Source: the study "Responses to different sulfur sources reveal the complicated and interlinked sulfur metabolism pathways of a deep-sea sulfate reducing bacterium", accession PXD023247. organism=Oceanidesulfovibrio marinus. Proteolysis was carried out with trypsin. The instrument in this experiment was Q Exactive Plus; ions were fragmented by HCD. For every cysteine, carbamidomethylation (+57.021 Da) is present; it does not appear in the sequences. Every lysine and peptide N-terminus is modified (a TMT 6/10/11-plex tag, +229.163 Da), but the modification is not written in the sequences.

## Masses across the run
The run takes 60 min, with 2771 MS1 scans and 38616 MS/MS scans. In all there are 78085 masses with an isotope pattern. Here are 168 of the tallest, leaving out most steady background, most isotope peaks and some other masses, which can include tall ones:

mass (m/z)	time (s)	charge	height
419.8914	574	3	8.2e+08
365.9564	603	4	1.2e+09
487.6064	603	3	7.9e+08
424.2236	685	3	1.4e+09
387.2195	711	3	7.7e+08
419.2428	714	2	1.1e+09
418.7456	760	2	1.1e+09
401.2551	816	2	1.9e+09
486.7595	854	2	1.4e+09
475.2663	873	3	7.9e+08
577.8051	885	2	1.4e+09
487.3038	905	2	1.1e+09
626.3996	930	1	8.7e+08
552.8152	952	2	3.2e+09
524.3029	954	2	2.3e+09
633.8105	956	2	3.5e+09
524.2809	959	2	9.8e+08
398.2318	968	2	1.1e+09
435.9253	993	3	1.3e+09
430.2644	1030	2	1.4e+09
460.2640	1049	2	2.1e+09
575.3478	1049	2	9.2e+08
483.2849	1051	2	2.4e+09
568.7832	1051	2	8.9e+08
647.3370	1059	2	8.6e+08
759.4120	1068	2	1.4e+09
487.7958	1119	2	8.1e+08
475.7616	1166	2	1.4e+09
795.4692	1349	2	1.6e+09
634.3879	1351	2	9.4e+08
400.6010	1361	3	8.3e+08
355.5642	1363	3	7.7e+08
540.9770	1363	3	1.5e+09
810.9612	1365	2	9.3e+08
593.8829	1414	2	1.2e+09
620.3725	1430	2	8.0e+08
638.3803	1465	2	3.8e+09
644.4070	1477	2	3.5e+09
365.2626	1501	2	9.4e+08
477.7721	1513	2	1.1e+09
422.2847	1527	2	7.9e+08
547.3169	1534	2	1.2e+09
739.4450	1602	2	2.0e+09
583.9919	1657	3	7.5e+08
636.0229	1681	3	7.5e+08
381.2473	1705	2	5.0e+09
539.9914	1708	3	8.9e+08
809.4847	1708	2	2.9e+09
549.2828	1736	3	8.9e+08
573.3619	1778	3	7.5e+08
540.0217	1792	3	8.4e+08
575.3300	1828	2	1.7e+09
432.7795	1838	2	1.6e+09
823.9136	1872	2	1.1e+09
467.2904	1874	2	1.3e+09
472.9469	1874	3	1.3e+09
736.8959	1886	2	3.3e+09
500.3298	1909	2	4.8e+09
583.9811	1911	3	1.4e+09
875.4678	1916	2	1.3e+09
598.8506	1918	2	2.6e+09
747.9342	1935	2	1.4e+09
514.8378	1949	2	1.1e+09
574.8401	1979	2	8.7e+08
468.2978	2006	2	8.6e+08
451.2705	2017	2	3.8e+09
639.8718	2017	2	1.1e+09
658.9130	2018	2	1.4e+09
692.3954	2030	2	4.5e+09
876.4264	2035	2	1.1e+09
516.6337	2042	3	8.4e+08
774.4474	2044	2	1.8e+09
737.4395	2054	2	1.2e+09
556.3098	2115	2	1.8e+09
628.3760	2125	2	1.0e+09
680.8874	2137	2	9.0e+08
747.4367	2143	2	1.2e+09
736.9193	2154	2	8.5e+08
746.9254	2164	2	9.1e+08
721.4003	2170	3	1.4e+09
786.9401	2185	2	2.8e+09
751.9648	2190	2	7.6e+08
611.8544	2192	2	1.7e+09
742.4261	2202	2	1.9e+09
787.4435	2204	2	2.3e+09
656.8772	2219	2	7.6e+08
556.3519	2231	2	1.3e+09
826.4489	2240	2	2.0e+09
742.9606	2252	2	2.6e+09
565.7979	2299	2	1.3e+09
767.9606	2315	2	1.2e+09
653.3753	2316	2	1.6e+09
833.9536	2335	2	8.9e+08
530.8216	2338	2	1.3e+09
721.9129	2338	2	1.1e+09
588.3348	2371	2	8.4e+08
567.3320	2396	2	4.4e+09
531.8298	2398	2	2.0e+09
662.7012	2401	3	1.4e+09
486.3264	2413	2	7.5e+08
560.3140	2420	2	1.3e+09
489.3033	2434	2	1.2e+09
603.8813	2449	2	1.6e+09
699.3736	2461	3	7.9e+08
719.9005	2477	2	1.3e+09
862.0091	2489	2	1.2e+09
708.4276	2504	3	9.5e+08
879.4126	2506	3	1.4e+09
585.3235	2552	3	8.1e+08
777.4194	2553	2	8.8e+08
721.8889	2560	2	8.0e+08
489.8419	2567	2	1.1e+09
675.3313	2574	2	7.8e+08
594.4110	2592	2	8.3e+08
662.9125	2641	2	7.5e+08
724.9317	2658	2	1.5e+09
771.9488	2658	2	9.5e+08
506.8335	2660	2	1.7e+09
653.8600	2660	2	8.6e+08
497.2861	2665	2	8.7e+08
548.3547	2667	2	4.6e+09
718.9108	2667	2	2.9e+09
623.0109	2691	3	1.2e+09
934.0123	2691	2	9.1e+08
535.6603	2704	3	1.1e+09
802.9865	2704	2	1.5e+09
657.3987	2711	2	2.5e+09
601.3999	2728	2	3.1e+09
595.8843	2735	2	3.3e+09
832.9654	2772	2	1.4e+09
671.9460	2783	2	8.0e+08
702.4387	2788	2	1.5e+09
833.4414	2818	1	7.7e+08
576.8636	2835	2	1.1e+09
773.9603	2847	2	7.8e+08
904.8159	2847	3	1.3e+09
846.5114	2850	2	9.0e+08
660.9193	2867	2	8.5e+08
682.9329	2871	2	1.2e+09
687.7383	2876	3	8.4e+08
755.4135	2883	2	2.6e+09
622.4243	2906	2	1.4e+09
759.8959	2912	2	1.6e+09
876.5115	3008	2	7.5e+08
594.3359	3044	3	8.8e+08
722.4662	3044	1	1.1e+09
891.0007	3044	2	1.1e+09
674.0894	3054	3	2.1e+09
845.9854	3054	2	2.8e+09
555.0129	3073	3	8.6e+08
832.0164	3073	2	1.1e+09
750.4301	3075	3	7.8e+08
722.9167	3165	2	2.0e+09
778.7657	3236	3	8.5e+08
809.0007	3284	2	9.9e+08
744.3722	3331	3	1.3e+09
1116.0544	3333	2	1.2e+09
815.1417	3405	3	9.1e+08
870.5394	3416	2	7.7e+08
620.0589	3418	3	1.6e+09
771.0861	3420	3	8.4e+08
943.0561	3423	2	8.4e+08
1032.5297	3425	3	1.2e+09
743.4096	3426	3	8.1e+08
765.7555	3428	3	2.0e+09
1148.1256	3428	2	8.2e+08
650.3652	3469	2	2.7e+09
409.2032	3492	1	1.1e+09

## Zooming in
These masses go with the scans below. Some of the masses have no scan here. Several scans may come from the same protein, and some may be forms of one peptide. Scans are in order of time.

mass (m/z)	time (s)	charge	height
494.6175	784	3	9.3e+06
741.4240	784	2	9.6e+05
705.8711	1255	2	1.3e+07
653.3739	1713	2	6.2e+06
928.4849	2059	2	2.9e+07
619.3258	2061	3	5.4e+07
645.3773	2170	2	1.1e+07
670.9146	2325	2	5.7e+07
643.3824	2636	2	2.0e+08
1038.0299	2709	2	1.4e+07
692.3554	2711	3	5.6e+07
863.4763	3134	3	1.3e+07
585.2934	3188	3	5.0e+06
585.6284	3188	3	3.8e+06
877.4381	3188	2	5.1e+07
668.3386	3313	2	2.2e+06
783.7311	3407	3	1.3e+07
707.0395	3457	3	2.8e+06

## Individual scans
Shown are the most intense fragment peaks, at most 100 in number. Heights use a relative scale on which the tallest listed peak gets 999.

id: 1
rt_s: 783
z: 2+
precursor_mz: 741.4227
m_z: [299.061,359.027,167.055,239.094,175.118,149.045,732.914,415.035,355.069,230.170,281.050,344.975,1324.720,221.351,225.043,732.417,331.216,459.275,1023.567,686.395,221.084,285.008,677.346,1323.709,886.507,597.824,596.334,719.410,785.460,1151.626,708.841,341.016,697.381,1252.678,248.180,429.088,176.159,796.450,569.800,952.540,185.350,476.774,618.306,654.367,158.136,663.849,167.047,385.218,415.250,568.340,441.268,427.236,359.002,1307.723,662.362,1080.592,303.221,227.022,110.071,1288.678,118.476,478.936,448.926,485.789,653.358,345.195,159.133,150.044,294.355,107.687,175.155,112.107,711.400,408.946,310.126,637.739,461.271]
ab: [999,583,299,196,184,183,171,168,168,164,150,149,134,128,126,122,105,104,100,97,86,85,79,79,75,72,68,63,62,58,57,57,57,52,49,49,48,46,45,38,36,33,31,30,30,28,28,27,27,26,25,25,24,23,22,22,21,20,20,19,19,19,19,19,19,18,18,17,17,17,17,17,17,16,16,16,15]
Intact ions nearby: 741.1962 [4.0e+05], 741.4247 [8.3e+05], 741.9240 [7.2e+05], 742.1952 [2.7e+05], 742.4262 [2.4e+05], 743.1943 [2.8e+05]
What each peak is: H immonium at 110.071, y1 at 175.118, intact tag at 230.170, a1 at 303.221, b1 at 331.216, y3-NH3 at 385.218, b6++ at 427.236, b2-H2O at 441.268, b2 at 459.275, b7++ at 476.774, a3 at 568.340, b3 at 596.334, b9++ at 597.824, b10++ at 654.367, y6 at 686.395, b4 at 697.381, prec-H2O++ at 732.417, prec-NH3++ at 732.914, y7 at 785.460, b5 at 796.450, y8 at 886.507, b7 at 952.540, y9 at 1023.567, b8 at 1080.592, y10 at 1151.626, b10 at 1307.723
Peptide matches: {"TQHTVGVQNIR": "confident, 99%"}

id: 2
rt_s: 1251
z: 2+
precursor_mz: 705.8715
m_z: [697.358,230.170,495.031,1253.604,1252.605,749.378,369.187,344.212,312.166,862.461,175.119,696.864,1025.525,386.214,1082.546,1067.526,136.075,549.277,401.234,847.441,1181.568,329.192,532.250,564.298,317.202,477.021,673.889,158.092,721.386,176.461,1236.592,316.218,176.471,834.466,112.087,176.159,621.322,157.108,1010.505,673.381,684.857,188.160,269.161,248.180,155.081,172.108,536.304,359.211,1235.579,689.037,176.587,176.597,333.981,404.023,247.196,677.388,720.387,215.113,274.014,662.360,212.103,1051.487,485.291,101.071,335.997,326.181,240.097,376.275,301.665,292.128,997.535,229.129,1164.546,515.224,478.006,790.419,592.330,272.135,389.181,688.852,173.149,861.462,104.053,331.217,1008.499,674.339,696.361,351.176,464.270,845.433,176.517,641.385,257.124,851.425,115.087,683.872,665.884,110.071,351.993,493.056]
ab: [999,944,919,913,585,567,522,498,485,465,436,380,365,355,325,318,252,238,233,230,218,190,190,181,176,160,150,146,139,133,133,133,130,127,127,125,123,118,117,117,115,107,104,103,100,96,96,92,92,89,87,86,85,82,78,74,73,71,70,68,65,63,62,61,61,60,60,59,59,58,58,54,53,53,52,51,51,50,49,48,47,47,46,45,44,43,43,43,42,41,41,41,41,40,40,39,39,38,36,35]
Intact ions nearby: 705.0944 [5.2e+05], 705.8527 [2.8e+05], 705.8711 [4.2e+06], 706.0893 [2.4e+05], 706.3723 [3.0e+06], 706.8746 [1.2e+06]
What each peak is: Q immonium at 101.071, R-NH3 immonium at 112.087, Y immonium at 136.075, int(GP) at 155.081, y1-H2O at 157.108, y1-NH3 at 158.092, y1 at 175.119, int(GPG) at 212.103, y2-NH3 at 215.113, intact tag at 230.170, y3-NH3 at 312.166, a1 at 316.218, y3 at 329.192, b1 at 344.212, y4-NH3 at 369.187, y4 at 386.214, b2 at 401.234, y5-NH3 at 532.250, a3 at 536.304, y5 at 549.277, b3 at 564.298, b4 at 621.322, y6 at 662.360, prec-H2O++ at 696.864, prec-NH3++ at 697.358, a5 at 721.386, b5 at 749.378, y7 at 790.419, a6 at 834.466, b6-NH3 at 845.433, y8 at 847.441, b6 at 862.461, a7 at 997.535, b7-NH3 at 1008.499, y9 at 1010.505, b7 at 1025.525, y10 at 1067.526, b8 at 1082.546
Peptide matches: {"NGYGQIYGPGR": "confident, 99%"}

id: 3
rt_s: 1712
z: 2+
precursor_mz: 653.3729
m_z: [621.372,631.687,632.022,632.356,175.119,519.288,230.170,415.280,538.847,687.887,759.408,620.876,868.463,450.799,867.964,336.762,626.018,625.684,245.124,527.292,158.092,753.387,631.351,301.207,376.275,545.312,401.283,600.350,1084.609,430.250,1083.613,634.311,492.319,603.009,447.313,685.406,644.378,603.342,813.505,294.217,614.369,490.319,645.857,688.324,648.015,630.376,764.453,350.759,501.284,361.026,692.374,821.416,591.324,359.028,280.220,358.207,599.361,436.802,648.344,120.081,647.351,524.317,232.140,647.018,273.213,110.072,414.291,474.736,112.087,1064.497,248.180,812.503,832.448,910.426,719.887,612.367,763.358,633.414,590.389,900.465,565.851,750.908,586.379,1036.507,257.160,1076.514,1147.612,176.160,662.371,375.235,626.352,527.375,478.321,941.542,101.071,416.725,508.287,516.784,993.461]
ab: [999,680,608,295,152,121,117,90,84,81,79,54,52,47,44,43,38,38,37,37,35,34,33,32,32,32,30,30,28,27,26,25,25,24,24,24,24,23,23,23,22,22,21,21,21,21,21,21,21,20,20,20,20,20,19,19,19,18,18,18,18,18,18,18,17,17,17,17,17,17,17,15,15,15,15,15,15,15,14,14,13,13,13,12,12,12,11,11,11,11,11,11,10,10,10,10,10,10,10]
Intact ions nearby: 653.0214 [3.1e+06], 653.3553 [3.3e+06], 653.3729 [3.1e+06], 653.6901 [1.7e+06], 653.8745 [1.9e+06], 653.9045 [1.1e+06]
What each peak is: R-NH3 immonium at 112.087, y1-NH3 at 158.092, y1 at 175.119, intact tag at 230.170, y2-NH3 at 257.160, a1 at 273.213, b1 at 301.207, y3-NH3 at 358.207, y3 at 375.235, b2 at 430.250, b3 at 501.284, a4 at 586.379, b4 at 614.369, prec-CH4SO++ at 621.372, b5 at 685.406, y6 at 692.374, b6 at 832.448, y9-CH4SO at 941.542
Peptide matches: {"AEAIAM(+15.99)VTVR": "fairly confident, 90%"}
Further peaks fit a co-eluting peptide: KIEAM(+15.99)FEDGSISR [z=3] - y5 at 519.288, y6 at 634.311, y7 at 763.358, y8 at 910.426

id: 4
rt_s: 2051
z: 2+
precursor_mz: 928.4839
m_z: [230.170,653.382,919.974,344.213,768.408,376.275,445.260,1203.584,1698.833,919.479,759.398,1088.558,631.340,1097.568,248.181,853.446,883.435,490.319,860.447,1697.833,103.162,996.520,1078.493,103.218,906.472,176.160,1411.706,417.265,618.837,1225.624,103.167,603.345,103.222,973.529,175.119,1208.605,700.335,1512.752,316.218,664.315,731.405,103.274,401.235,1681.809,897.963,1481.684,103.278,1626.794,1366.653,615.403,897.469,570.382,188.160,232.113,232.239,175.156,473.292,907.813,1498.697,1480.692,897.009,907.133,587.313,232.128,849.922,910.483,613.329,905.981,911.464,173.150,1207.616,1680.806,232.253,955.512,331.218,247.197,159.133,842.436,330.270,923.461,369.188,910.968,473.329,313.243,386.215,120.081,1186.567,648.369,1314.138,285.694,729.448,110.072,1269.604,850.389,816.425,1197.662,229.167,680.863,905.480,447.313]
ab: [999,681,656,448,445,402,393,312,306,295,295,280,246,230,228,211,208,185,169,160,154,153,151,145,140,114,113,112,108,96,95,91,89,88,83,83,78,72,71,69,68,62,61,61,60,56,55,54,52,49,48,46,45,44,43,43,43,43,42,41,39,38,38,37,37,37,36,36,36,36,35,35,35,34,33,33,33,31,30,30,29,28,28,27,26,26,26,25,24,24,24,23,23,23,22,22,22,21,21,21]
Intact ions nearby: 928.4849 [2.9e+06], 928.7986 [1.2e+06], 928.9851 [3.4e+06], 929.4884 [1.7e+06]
What each peak is: intact tag at 230.170, a1 at 316.218, b1 at 344.213, y1 at 376.275, a2 at 417.265, b2 at 445.260, y2-NH3 at 473.292, y2 at 490.319, a3 at 603.345, b3 at 631.340, y3 at 653.382, a4 at 731.405, b4 at 759.398, y4 at 768.408, b5-H2O at 842.436, b5 at 860.447, y5 at 883.435, prec-H2O++ at 919.479, prec-NH3++ at 919.974, b6-H2O at 955.512, b6 at 973.529, y6 at 996.520, b7 at 1088.558, y7 at 1097.568, b8-NH3 at 1186.567, b8 at 1203.584, y8-H2O at 1207.616, y8-NH3 at 1208.605, y8 at 1225.624, b9 at 1366.653, y9 at 1411.706, b10 at 1480.692, b10 13C at 1481.684, y10 at 1512.752
Peptide matches: {"NTWQTLDDYNK": "confident, 99%"}

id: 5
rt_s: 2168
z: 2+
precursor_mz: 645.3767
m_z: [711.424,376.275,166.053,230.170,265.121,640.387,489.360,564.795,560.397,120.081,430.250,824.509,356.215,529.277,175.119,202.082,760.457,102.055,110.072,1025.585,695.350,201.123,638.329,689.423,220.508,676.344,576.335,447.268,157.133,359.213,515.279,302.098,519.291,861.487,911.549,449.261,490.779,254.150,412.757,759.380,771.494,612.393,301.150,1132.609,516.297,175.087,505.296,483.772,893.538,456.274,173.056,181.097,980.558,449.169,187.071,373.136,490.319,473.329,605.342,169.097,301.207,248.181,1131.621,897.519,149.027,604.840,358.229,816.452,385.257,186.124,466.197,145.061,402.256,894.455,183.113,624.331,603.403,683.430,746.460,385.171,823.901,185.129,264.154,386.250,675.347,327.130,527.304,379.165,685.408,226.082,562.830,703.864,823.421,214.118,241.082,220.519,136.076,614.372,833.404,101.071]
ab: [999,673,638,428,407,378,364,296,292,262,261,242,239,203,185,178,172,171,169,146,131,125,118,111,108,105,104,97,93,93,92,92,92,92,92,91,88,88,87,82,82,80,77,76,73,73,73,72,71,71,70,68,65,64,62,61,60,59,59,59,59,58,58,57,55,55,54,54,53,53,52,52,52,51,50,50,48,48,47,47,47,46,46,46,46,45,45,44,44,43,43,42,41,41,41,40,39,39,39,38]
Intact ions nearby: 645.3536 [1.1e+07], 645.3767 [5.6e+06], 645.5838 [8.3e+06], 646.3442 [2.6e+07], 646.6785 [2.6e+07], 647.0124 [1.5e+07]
Compared with scan 3, this peptide measures about 15.99 Da lighter. Shared peaks include scan 3's b1, b2, b4, b5 and y1. Moved by the same mass: that scan's b6 to 816.452.
What each peak is: E immonium at 102.055, y1 at 175.119, intact tag at 230.170, b1 at 301.207, a2 at 402.256, b2 at 430.250, y5 at 605.342, b4 at 614.372, b5 at 685.408, b6 at 816.452
Peptide matches: {"AEAIAMVTVR": "fairly confident, 90%"}

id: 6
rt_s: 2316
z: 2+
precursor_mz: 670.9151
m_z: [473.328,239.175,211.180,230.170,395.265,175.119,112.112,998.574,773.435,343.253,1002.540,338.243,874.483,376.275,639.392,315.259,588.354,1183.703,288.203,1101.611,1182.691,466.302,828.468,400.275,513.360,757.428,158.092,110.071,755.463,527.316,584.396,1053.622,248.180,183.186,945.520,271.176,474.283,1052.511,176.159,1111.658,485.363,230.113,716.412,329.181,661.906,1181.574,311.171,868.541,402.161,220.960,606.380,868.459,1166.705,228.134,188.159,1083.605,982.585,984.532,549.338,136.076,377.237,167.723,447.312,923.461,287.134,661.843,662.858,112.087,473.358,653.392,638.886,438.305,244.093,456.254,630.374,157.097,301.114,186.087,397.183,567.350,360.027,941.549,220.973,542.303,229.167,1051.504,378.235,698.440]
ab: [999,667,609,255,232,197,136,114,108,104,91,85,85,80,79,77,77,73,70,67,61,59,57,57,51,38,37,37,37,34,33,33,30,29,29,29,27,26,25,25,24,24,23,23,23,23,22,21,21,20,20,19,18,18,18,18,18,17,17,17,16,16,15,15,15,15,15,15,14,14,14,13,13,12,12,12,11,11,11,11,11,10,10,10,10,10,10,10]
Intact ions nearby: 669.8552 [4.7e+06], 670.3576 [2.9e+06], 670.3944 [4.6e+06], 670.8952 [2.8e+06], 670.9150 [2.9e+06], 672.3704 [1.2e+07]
What each peak is: R-NH3 immonium at 112.087, y1-NH3 at 158.092, y1 at 175.119, intact tag at 230.170, y2-NH3 at 271.176, y2 at 288.203, a1 at 315.259, b1 at 343.253, b2 at 400.275, y4-NH3 at 456.254, a3 at 485.363, b3 at 513.360, b4 at 584.396, prec-H2O++ at 661.906, b6 at 698.440, b7 at 755.463, y8 at 757.428, y9 at 828.468, b8 at 868.541, y10 at 941.549, b9 at 982.585, y11 at 998.574, b10 at 1053.622, b11 at 1166.705
Peptide matches: {"IGIAGGGINALR": "confident, 99%"}

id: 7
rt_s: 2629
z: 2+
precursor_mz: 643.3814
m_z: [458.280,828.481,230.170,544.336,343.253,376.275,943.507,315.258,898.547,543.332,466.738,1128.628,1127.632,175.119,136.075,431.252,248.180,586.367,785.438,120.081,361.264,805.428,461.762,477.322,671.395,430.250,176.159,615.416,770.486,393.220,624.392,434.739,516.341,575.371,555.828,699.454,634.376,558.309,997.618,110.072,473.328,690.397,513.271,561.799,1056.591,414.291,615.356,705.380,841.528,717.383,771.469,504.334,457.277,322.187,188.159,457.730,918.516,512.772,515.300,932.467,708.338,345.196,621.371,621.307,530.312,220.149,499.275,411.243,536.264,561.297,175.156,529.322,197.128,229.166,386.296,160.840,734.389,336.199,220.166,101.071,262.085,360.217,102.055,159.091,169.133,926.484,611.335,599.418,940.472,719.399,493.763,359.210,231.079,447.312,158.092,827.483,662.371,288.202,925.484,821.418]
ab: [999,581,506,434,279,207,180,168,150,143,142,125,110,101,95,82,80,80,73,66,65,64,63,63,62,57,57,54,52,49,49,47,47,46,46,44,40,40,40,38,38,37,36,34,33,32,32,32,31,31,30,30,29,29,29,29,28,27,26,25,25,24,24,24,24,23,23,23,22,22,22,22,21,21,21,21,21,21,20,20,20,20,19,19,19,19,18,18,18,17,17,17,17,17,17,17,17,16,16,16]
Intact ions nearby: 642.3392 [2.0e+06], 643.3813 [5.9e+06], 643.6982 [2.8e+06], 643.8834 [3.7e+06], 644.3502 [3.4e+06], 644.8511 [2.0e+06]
What each peak is: F immonium at 120.081, intact tag at 230.170, a1 at 315.258, b1 at 343.253, y1 at 376.275, b2 at 458.280, y2 at 477.322, b3 at 515.300, y3 at 624.392, prec-H2O++ at 634.376, b4 at 662.371, y5 at 828.481, y6-NH3 at 926.484, y6 at 943.507
Peptide matches: {"IN(+0.98)GFFTK": "confident, 99%"}

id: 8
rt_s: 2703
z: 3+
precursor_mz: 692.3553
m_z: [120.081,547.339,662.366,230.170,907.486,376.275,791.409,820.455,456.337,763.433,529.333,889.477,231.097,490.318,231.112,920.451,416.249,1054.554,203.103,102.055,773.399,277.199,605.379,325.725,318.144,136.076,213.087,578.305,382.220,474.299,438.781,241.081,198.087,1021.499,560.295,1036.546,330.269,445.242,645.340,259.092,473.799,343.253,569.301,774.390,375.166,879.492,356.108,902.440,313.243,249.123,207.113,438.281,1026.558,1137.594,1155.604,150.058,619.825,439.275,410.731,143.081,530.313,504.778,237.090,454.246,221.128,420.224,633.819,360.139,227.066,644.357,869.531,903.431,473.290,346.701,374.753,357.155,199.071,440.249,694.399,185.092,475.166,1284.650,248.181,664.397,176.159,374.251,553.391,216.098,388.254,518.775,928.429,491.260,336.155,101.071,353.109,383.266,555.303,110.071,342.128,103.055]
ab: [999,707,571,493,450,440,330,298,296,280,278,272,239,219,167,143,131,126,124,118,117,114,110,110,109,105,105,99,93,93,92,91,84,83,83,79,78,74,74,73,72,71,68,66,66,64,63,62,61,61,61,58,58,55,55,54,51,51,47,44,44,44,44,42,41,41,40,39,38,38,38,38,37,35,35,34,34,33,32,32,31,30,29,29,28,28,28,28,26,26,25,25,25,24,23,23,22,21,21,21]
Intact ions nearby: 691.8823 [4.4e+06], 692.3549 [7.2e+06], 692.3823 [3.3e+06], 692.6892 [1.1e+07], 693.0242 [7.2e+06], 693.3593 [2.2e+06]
What each peak is: E immonium at 102.055, F immonium at 120.081, Y immonium at 136.076, int(AGS-H2O) at 198.087, int(TE-CO) at 203.103, int(TE-H2O) at 213.087, int(AGS) at 216.098, int(FT-CO) at 221.128, intact tag at 230.170, int(TE) at 231.097, int(FT-H2O) at 231.112, int(EE-H2O) at 241.081, int(FT) at 249.123, int(EE) at 259.092, int(SFT-H2O) at 318.144, int(SFT) at 336.155, int(TEE-H2O) at 342.128, int(TEE) at 360.139, y1 at 376.275, a1 at 388.254, b1 at 416.249, y2-NH3 at 473.290, int(TEED) at 475.166, y2 at 490.318, b2 at 529.333, y3-NH3 at 530.313, y3 at 547.339, y4-H2O at 644.357, y4-NH3 at 645.340, y4 at 662.366, a3 at 664.397, b4 at 763.433, y5-H2O at 773.399, y5 at 791.409, b5 at 820.455, a6 at 879.492, b6-H2O at 889.477, y6-H2O at 902.440, y6-NH3 at 903.431, b6 at 907.486, y6 at 920.451, y7 at 1021.499, a7 at 1026.558, b7-H2O at 1036.546, b7 at 1054.554, b8-H2O at 1137.594, b8 at 1155.604, b9 at 1284.650
Peptide matches: {"WLYAGSFTEEDGNK": "confident, 99%"}

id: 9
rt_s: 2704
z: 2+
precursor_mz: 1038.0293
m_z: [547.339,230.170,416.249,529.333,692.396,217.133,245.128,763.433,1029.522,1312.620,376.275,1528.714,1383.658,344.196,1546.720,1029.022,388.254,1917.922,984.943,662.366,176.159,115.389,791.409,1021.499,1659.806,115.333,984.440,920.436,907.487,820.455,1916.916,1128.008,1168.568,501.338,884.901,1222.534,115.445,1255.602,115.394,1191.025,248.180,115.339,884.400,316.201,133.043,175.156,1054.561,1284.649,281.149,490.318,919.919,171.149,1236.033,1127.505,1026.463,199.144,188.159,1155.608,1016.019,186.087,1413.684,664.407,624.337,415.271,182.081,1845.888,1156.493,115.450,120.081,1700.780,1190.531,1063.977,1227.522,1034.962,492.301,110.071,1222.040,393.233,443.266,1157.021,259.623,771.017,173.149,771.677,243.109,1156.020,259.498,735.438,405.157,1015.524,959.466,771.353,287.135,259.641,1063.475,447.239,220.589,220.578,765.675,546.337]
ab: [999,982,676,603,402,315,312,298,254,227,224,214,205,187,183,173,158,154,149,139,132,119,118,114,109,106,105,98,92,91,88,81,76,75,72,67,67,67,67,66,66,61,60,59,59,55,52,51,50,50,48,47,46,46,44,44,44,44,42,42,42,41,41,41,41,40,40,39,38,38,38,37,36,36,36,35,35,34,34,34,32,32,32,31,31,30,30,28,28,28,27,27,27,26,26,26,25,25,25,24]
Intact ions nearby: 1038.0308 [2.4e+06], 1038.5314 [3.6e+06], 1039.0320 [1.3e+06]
The same neutral mass as scan 8, in a different charge state and at about the same time. Recurring here: scan 8's b8, b9, y1, y2, y3, y4, y5 and y7.
What each peak is: F immonium at 120.081, intact tag at 230.170, y1 at 376.275, a1 at 388.254, b1 at 416.249, y2 at 490.318, a2 at 501.338, b2 at 529.333, y3 at 547.339, y4 at 662.366, a3 at 664.407, b3 at 692.396, a4 at 735.438, b4 at 763.433, y5 at 791.409, b5 at 820.455, b6 at 907.487, y7 at 1021.499, prec-H2O++ at 1029.022, prec-NH3++ at 1029.522, b7 at 1054.561, b8 at 1155.608, y8 at 1168.568, y9 at 1255.602, b9 at 1284.649, y10 at 1312.620, y11 at 1383.658, b10 at 1413.684, b11 at 1528.714, y12 at 1546.720, y13 at 1659.806
Peptide matches: {"WLYAGSFTEEDGNK": "confident, 99%"}

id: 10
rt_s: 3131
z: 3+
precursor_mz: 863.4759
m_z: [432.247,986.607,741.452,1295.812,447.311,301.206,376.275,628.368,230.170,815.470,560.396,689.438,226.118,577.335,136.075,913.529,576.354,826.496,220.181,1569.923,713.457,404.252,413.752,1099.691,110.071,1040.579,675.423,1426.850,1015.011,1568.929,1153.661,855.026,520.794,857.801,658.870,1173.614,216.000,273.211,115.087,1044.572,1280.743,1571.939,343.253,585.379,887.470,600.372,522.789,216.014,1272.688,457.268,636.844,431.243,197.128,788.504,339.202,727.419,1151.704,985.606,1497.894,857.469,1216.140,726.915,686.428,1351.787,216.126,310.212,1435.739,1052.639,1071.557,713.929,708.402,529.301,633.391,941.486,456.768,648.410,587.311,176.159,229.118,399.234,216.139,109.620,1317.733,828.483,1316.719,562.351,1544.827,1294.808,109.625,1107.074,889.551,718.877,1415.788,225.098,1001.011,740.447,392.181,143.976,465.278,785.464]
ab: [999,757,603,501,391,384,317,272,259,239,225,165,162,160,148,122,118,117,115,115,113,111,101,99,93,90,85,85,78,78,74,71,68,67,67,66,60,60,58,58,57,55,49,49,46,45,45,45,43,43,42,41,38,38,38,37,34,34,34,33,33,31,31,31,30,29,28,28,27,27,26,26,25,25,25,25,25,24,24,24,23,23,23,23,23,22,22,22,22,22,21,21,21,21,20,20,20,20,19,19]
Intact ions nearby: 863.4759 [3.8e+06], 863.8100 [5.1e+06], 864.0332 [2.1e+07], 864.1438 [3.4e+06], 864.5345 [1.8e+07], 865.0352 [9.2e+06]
What each peak is: H immonium at 110.071, Y immonium at 136.075, intact tag at 230.170, int(PQL) at 339.202, b1 at 343.253, y1 at 376.275, int(YVE) at 392.181, y5++ at 413.752, y2 at 447.311, y6++ at 457.268, y7++ at 522.789, y3 at 560.396, b3 at 585.379, y8++ at 587.311, y9++ at 636.844, b4 at 686.428, y4 at 689.438, b5 at 815.470, y5 at 826.496, prec-H2O+++ at 857.469, prec-NH3+++ at 857.801, y13++ at 887.470, y6 at 913.529, b14-H2O++ at 941.486, b15++ at 1015.011, b7 at 1040.579, y7 at 1044.572, b16++ at 1071.557, b17++ at 1107.074, b8 at 1153.661, y8 at 1173.614, y9 at 1272.688, b9 at 1316.719, b9 13C at 1317.733, b10 at 1415.788, y10 at 1435.739, b11 at 1544.827
Peptide matches: {"LLETEPQLYVEMSHELAK": "confident, 99%"}

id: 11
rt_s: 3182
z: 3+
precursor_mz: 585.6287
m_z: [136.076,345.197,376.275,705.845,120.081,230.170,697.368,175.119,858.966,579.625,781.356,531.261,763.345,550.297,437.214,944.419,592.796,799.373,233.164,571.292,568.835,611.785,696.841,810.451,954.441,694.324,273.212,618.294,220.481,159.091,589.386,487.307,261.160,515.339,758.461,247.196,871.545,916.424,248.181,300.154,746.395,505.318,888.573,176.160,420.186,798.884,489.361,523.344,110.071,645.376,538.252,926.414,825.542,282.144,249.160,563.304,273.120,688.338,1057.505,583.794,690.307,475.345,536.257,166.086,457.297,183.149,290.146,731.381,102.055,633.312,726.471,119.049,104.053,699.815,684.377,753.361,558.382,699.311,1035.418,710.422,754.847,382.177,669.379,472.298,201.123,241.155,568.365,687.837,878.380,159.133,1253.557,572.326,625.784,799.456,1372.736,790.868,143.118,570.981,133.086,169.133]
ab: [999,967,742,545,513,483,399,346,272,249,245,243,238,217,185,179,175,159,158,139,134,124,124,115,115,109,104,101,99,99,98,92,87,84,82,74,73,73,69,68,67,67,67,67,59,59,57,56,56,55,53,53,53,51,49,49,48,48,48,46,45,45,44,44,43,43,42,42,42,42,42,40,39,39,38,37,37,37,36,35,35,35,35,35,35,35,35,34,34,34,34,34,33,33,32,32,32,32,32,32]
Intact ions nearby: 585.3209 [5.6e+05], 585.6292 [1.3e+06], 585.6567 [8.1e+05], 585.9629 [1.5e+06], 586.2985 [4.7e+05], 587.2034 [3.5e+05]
What each peak is: E immonium at 102.055, F immonium at 120.081, Y immonium at 136.076, y1 at 175.119, intact tag at 230.170, y2-NH3 at 273.120, y2 at 290.146, y3-NH3 at 420.186, y3 at 437.214, b3 at 531.261, y4 at 550.297, b4 at 694.324, y5 at 697.368, a5 at 753.361, b5-H2O at 763.345, b5 at 781.356, y6 at 810.451, a6 at 916.424, b6-H2O at 926.414, b6 at 944.419, b7 at 1057.505
Peptide matches: {"GEDYSYIFLFDR as its M+1 isotope": "confident, 99%"}

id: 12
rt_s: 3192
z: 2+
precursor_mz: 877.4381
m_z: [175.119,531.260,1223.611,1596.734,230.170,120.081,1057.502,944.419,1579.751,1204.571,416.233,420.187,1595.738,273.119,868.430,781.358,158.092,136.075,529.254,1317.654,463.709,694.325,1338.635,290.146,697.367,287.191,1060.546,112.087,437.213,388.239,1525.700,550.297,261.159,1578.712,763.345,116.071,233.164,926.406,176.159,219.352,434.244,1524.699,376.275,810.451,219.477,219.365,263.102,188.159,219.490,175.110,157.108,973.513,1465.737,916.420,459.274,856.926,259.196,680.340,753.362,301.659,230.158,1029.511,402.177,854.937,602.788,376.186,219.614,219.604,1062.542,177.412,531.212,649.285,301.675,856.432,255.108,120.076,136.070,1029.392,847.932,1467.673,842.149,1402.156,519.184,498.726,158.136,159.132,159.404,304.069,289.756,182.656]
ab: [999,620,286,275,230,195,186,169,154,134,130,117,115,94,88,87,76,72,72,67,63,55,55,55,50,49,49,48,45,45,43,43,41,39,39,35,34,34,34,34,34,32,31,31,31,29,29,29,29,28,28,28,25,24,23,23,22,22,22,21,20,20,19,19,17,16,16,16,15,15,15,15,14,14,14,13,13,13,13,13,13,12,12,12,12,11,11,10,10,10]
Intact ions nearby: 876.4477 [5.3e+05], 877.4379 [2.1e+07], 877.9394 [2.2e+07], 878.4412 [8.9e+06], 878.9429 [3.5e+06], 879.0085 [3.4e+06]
What each peak is: R-NH3 immonium at 112.087, F immonium at 120.081, Y immonium at 136.075, y1-H2O at 157.108, y1-NH3 at 158.092, y1 at 175.119, intact tag at 230.170, int(IF-CO) at 233.164, a1 at 259.196, int(IF) at 261.159, int(FD) at 263.102, y2-NH3 at 273.119, b1 at 287.191, y2 at 290.146, int(LFD) at 376.186, a2 at 388.239, b2 at 416.233, y3-NH3 at 420.187, y3 at 437.213, b3 at 531.260, y4 at 550.297, y5-NH3 at 680.340, b4 at 694.325, y5 at 697.367, a5 at 753.362, b5-H2O at 763.345, b5 at 781.358, y6 at 810.451, prec-H2O++ at 868.430, a6 at 916.420, b6-H2O at 926.406, b6 at 944.419, y7 at 973.513, a7 at 1029.511, b7 at 1057.502, y8 at 1060.546, b8 at 1204.571, y9 at 1223.611, b9 at 1317.654, y10 at 1338.635, y11 at 1467.673, b11 at 1579.751
Peptide matches: {"GEDYSYIFLFDR": "confident, 99%"}

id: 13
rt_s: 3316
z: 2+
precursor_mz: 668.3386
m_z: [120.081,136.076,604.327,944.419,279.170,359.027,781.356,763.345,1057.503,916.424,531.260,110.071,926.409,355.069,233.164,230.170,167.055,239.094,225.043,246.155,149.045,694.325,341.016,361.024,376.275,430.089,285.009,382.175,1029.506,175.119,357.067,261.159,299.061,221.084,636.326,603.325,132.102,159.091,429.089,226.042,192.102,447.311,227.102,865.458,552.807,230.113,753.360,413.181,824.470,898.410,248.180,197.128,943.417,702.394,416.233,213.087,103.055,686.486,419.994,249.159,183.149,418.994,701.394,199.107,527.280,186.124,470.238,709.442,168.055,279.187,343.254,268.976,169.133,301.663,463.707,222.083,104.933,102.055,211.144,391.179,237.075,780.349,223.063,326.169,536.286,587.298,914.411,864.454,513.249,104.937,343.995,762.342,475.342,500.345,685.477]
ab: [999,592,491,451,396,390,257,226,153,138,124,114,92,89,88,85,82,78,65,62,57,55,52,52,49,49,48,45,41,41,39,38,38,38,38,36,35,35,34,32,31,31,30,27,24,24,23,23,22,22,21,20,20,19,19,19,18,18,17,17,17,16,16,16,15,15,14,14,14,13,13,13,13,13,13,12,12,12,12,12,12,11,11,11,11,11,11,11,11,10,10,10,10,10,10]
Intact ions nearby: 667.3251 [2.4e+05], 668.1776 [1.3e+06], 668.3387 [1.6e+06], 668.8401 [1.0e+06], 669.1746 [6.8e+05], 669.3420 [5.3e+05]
Relative to scan 12, this peptide measures about 418.20 Da lighter. The peaks in common include scan 12's b2, b3, b4, b5, b6 and b7. Moved by the same mass: that scan's y4 to 132.102 (y1 here), y5 to 279.170 (y2 here).
What each peak is: E immonium at 102.055, F immonium at 120.081, y1 at 132.102, Y immonium at 136.076, intact tag at 230.170, y2-H2O at 261.159, y2 at 279.170, b2 at 416.233, b3-H2O at 513.249, b3 at 531.260, b4 at 694.325, a5 at 753.360, b5-H2O at 763.345, b5 at 781.356, a6 at 916.424, b6-H2O at 926.409, b6 at 944.419, a7 at 1029.506, b7 at 1057.503
Peptide matches: {"GEDYSYIFL": "confident, 99%"}

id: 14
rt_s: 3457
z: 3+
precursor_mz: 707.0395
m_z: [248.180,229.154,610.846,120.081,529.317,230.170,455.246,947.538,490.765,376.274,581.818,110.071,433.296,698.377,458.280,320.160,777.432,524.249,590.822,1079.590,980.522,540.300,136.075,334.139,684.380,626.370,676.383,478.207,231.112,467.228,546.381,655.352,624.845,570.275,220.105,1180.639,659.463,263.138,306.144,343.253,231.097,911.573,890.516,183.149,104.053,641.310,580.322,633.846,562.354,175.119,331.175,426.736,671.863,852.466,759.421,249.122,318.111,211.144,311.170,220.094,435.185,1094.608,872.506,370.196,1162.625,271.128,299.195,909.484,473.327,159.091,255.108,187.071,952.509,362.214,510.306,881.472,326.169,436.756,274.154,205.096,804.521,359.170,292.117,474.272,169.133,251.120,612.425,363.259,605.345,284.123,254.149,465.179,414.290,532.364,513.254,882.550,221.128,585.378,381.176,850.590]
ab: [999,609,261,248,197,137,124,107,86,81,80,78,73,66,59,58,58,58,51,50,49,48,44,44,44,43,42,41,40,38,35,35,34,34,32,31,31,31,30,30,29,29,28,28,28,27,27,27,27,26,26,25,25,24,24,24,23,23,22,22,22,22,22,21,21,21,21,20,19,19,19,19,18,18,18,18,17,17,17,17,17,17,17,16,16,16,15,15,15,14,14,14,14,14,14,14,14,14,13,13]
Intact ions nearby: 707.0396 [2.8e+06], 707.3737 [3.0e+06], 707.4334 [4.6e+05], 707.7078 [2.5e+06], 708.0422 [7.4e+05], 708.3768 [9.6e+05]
What each peak is: M immonium at 104.053, F immonium at 120.081, y2-H2O at 211.144, y2 at 229.154, intact tag at 230.170, int(PEG) at 284.123, int(TFG) at 306.144, int(GEM) at 318.111, int(IDP) at 326.169, int(FGE) at 334.139, int(PPEG) at 381.176, b2 at 414.290, int(TFGE) at 435.185, int(FGEM) at 465.179, b3 at 529.317, b4 at 626.370, b6 at 852.466, b7 at 909.484, b8 at 980.522, b9 at 1079.590, b10-H2O at 1162.625, b10 at 1180.639
Peptide matches: {"AIDPPEGAVTFGEMFVPL": "confident, 99%"}

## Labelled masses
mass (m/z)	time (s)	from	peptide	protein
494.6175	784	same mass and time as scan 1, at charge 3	TQHTVGVQNIR	fdnG
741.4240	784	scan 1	TQHTVGVQNIR	fdnG
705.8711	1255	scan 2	NGYGQIYGPGR	fdnG
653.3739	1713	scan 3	AEAIAM(+15.99)VTVR	fdnG
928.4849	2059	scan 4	NTWQTLDDYNK	fdnG
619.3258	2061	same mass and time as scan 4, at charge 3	NTWQTLDDYNK	fdnG
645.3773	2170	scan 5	AEAIAMVTVR	fdnG
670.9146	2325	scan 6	IGIAGGGINALR	fdnG
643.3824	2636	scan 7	IN(+0.98)GFFTK	fdnG
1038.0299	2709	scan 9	WLYAGSFTEEDGNK	fdnG
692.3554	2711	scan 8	WLYAGSFTEEDGNK	fdnG
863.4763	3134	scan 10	LLETEPQLYVEMSHELAK	fdnG
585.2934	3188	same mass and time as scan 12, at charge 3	GEDYSYIFLFDR	fdnG
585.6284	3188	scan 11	GEDYSYIFLFDR as its M+1 isotope	fdnG
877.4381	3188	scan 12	GEDYSYIFLFDR	fdnG
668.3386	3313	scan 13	GEDYSYIFL	fdnG
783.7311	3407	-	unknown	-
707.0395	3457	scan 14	AIDPPEGAVTFGEMFVPL	fdnG

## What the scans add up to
- Scans 1, 2, 3, 4, 5, 6, 7, 8, 9, 10, 11, 12, 13 and 14: 11 peptides of Formate dehydrogenase-N subunit alpha (fdnG, A0ABX6NIA5). These scans cover residues 405-415, 427-438, 465-475, 526-537, 629-646, 683-689, 721-734, 819-829, 902-919 and 938-947 of its 1012 residues.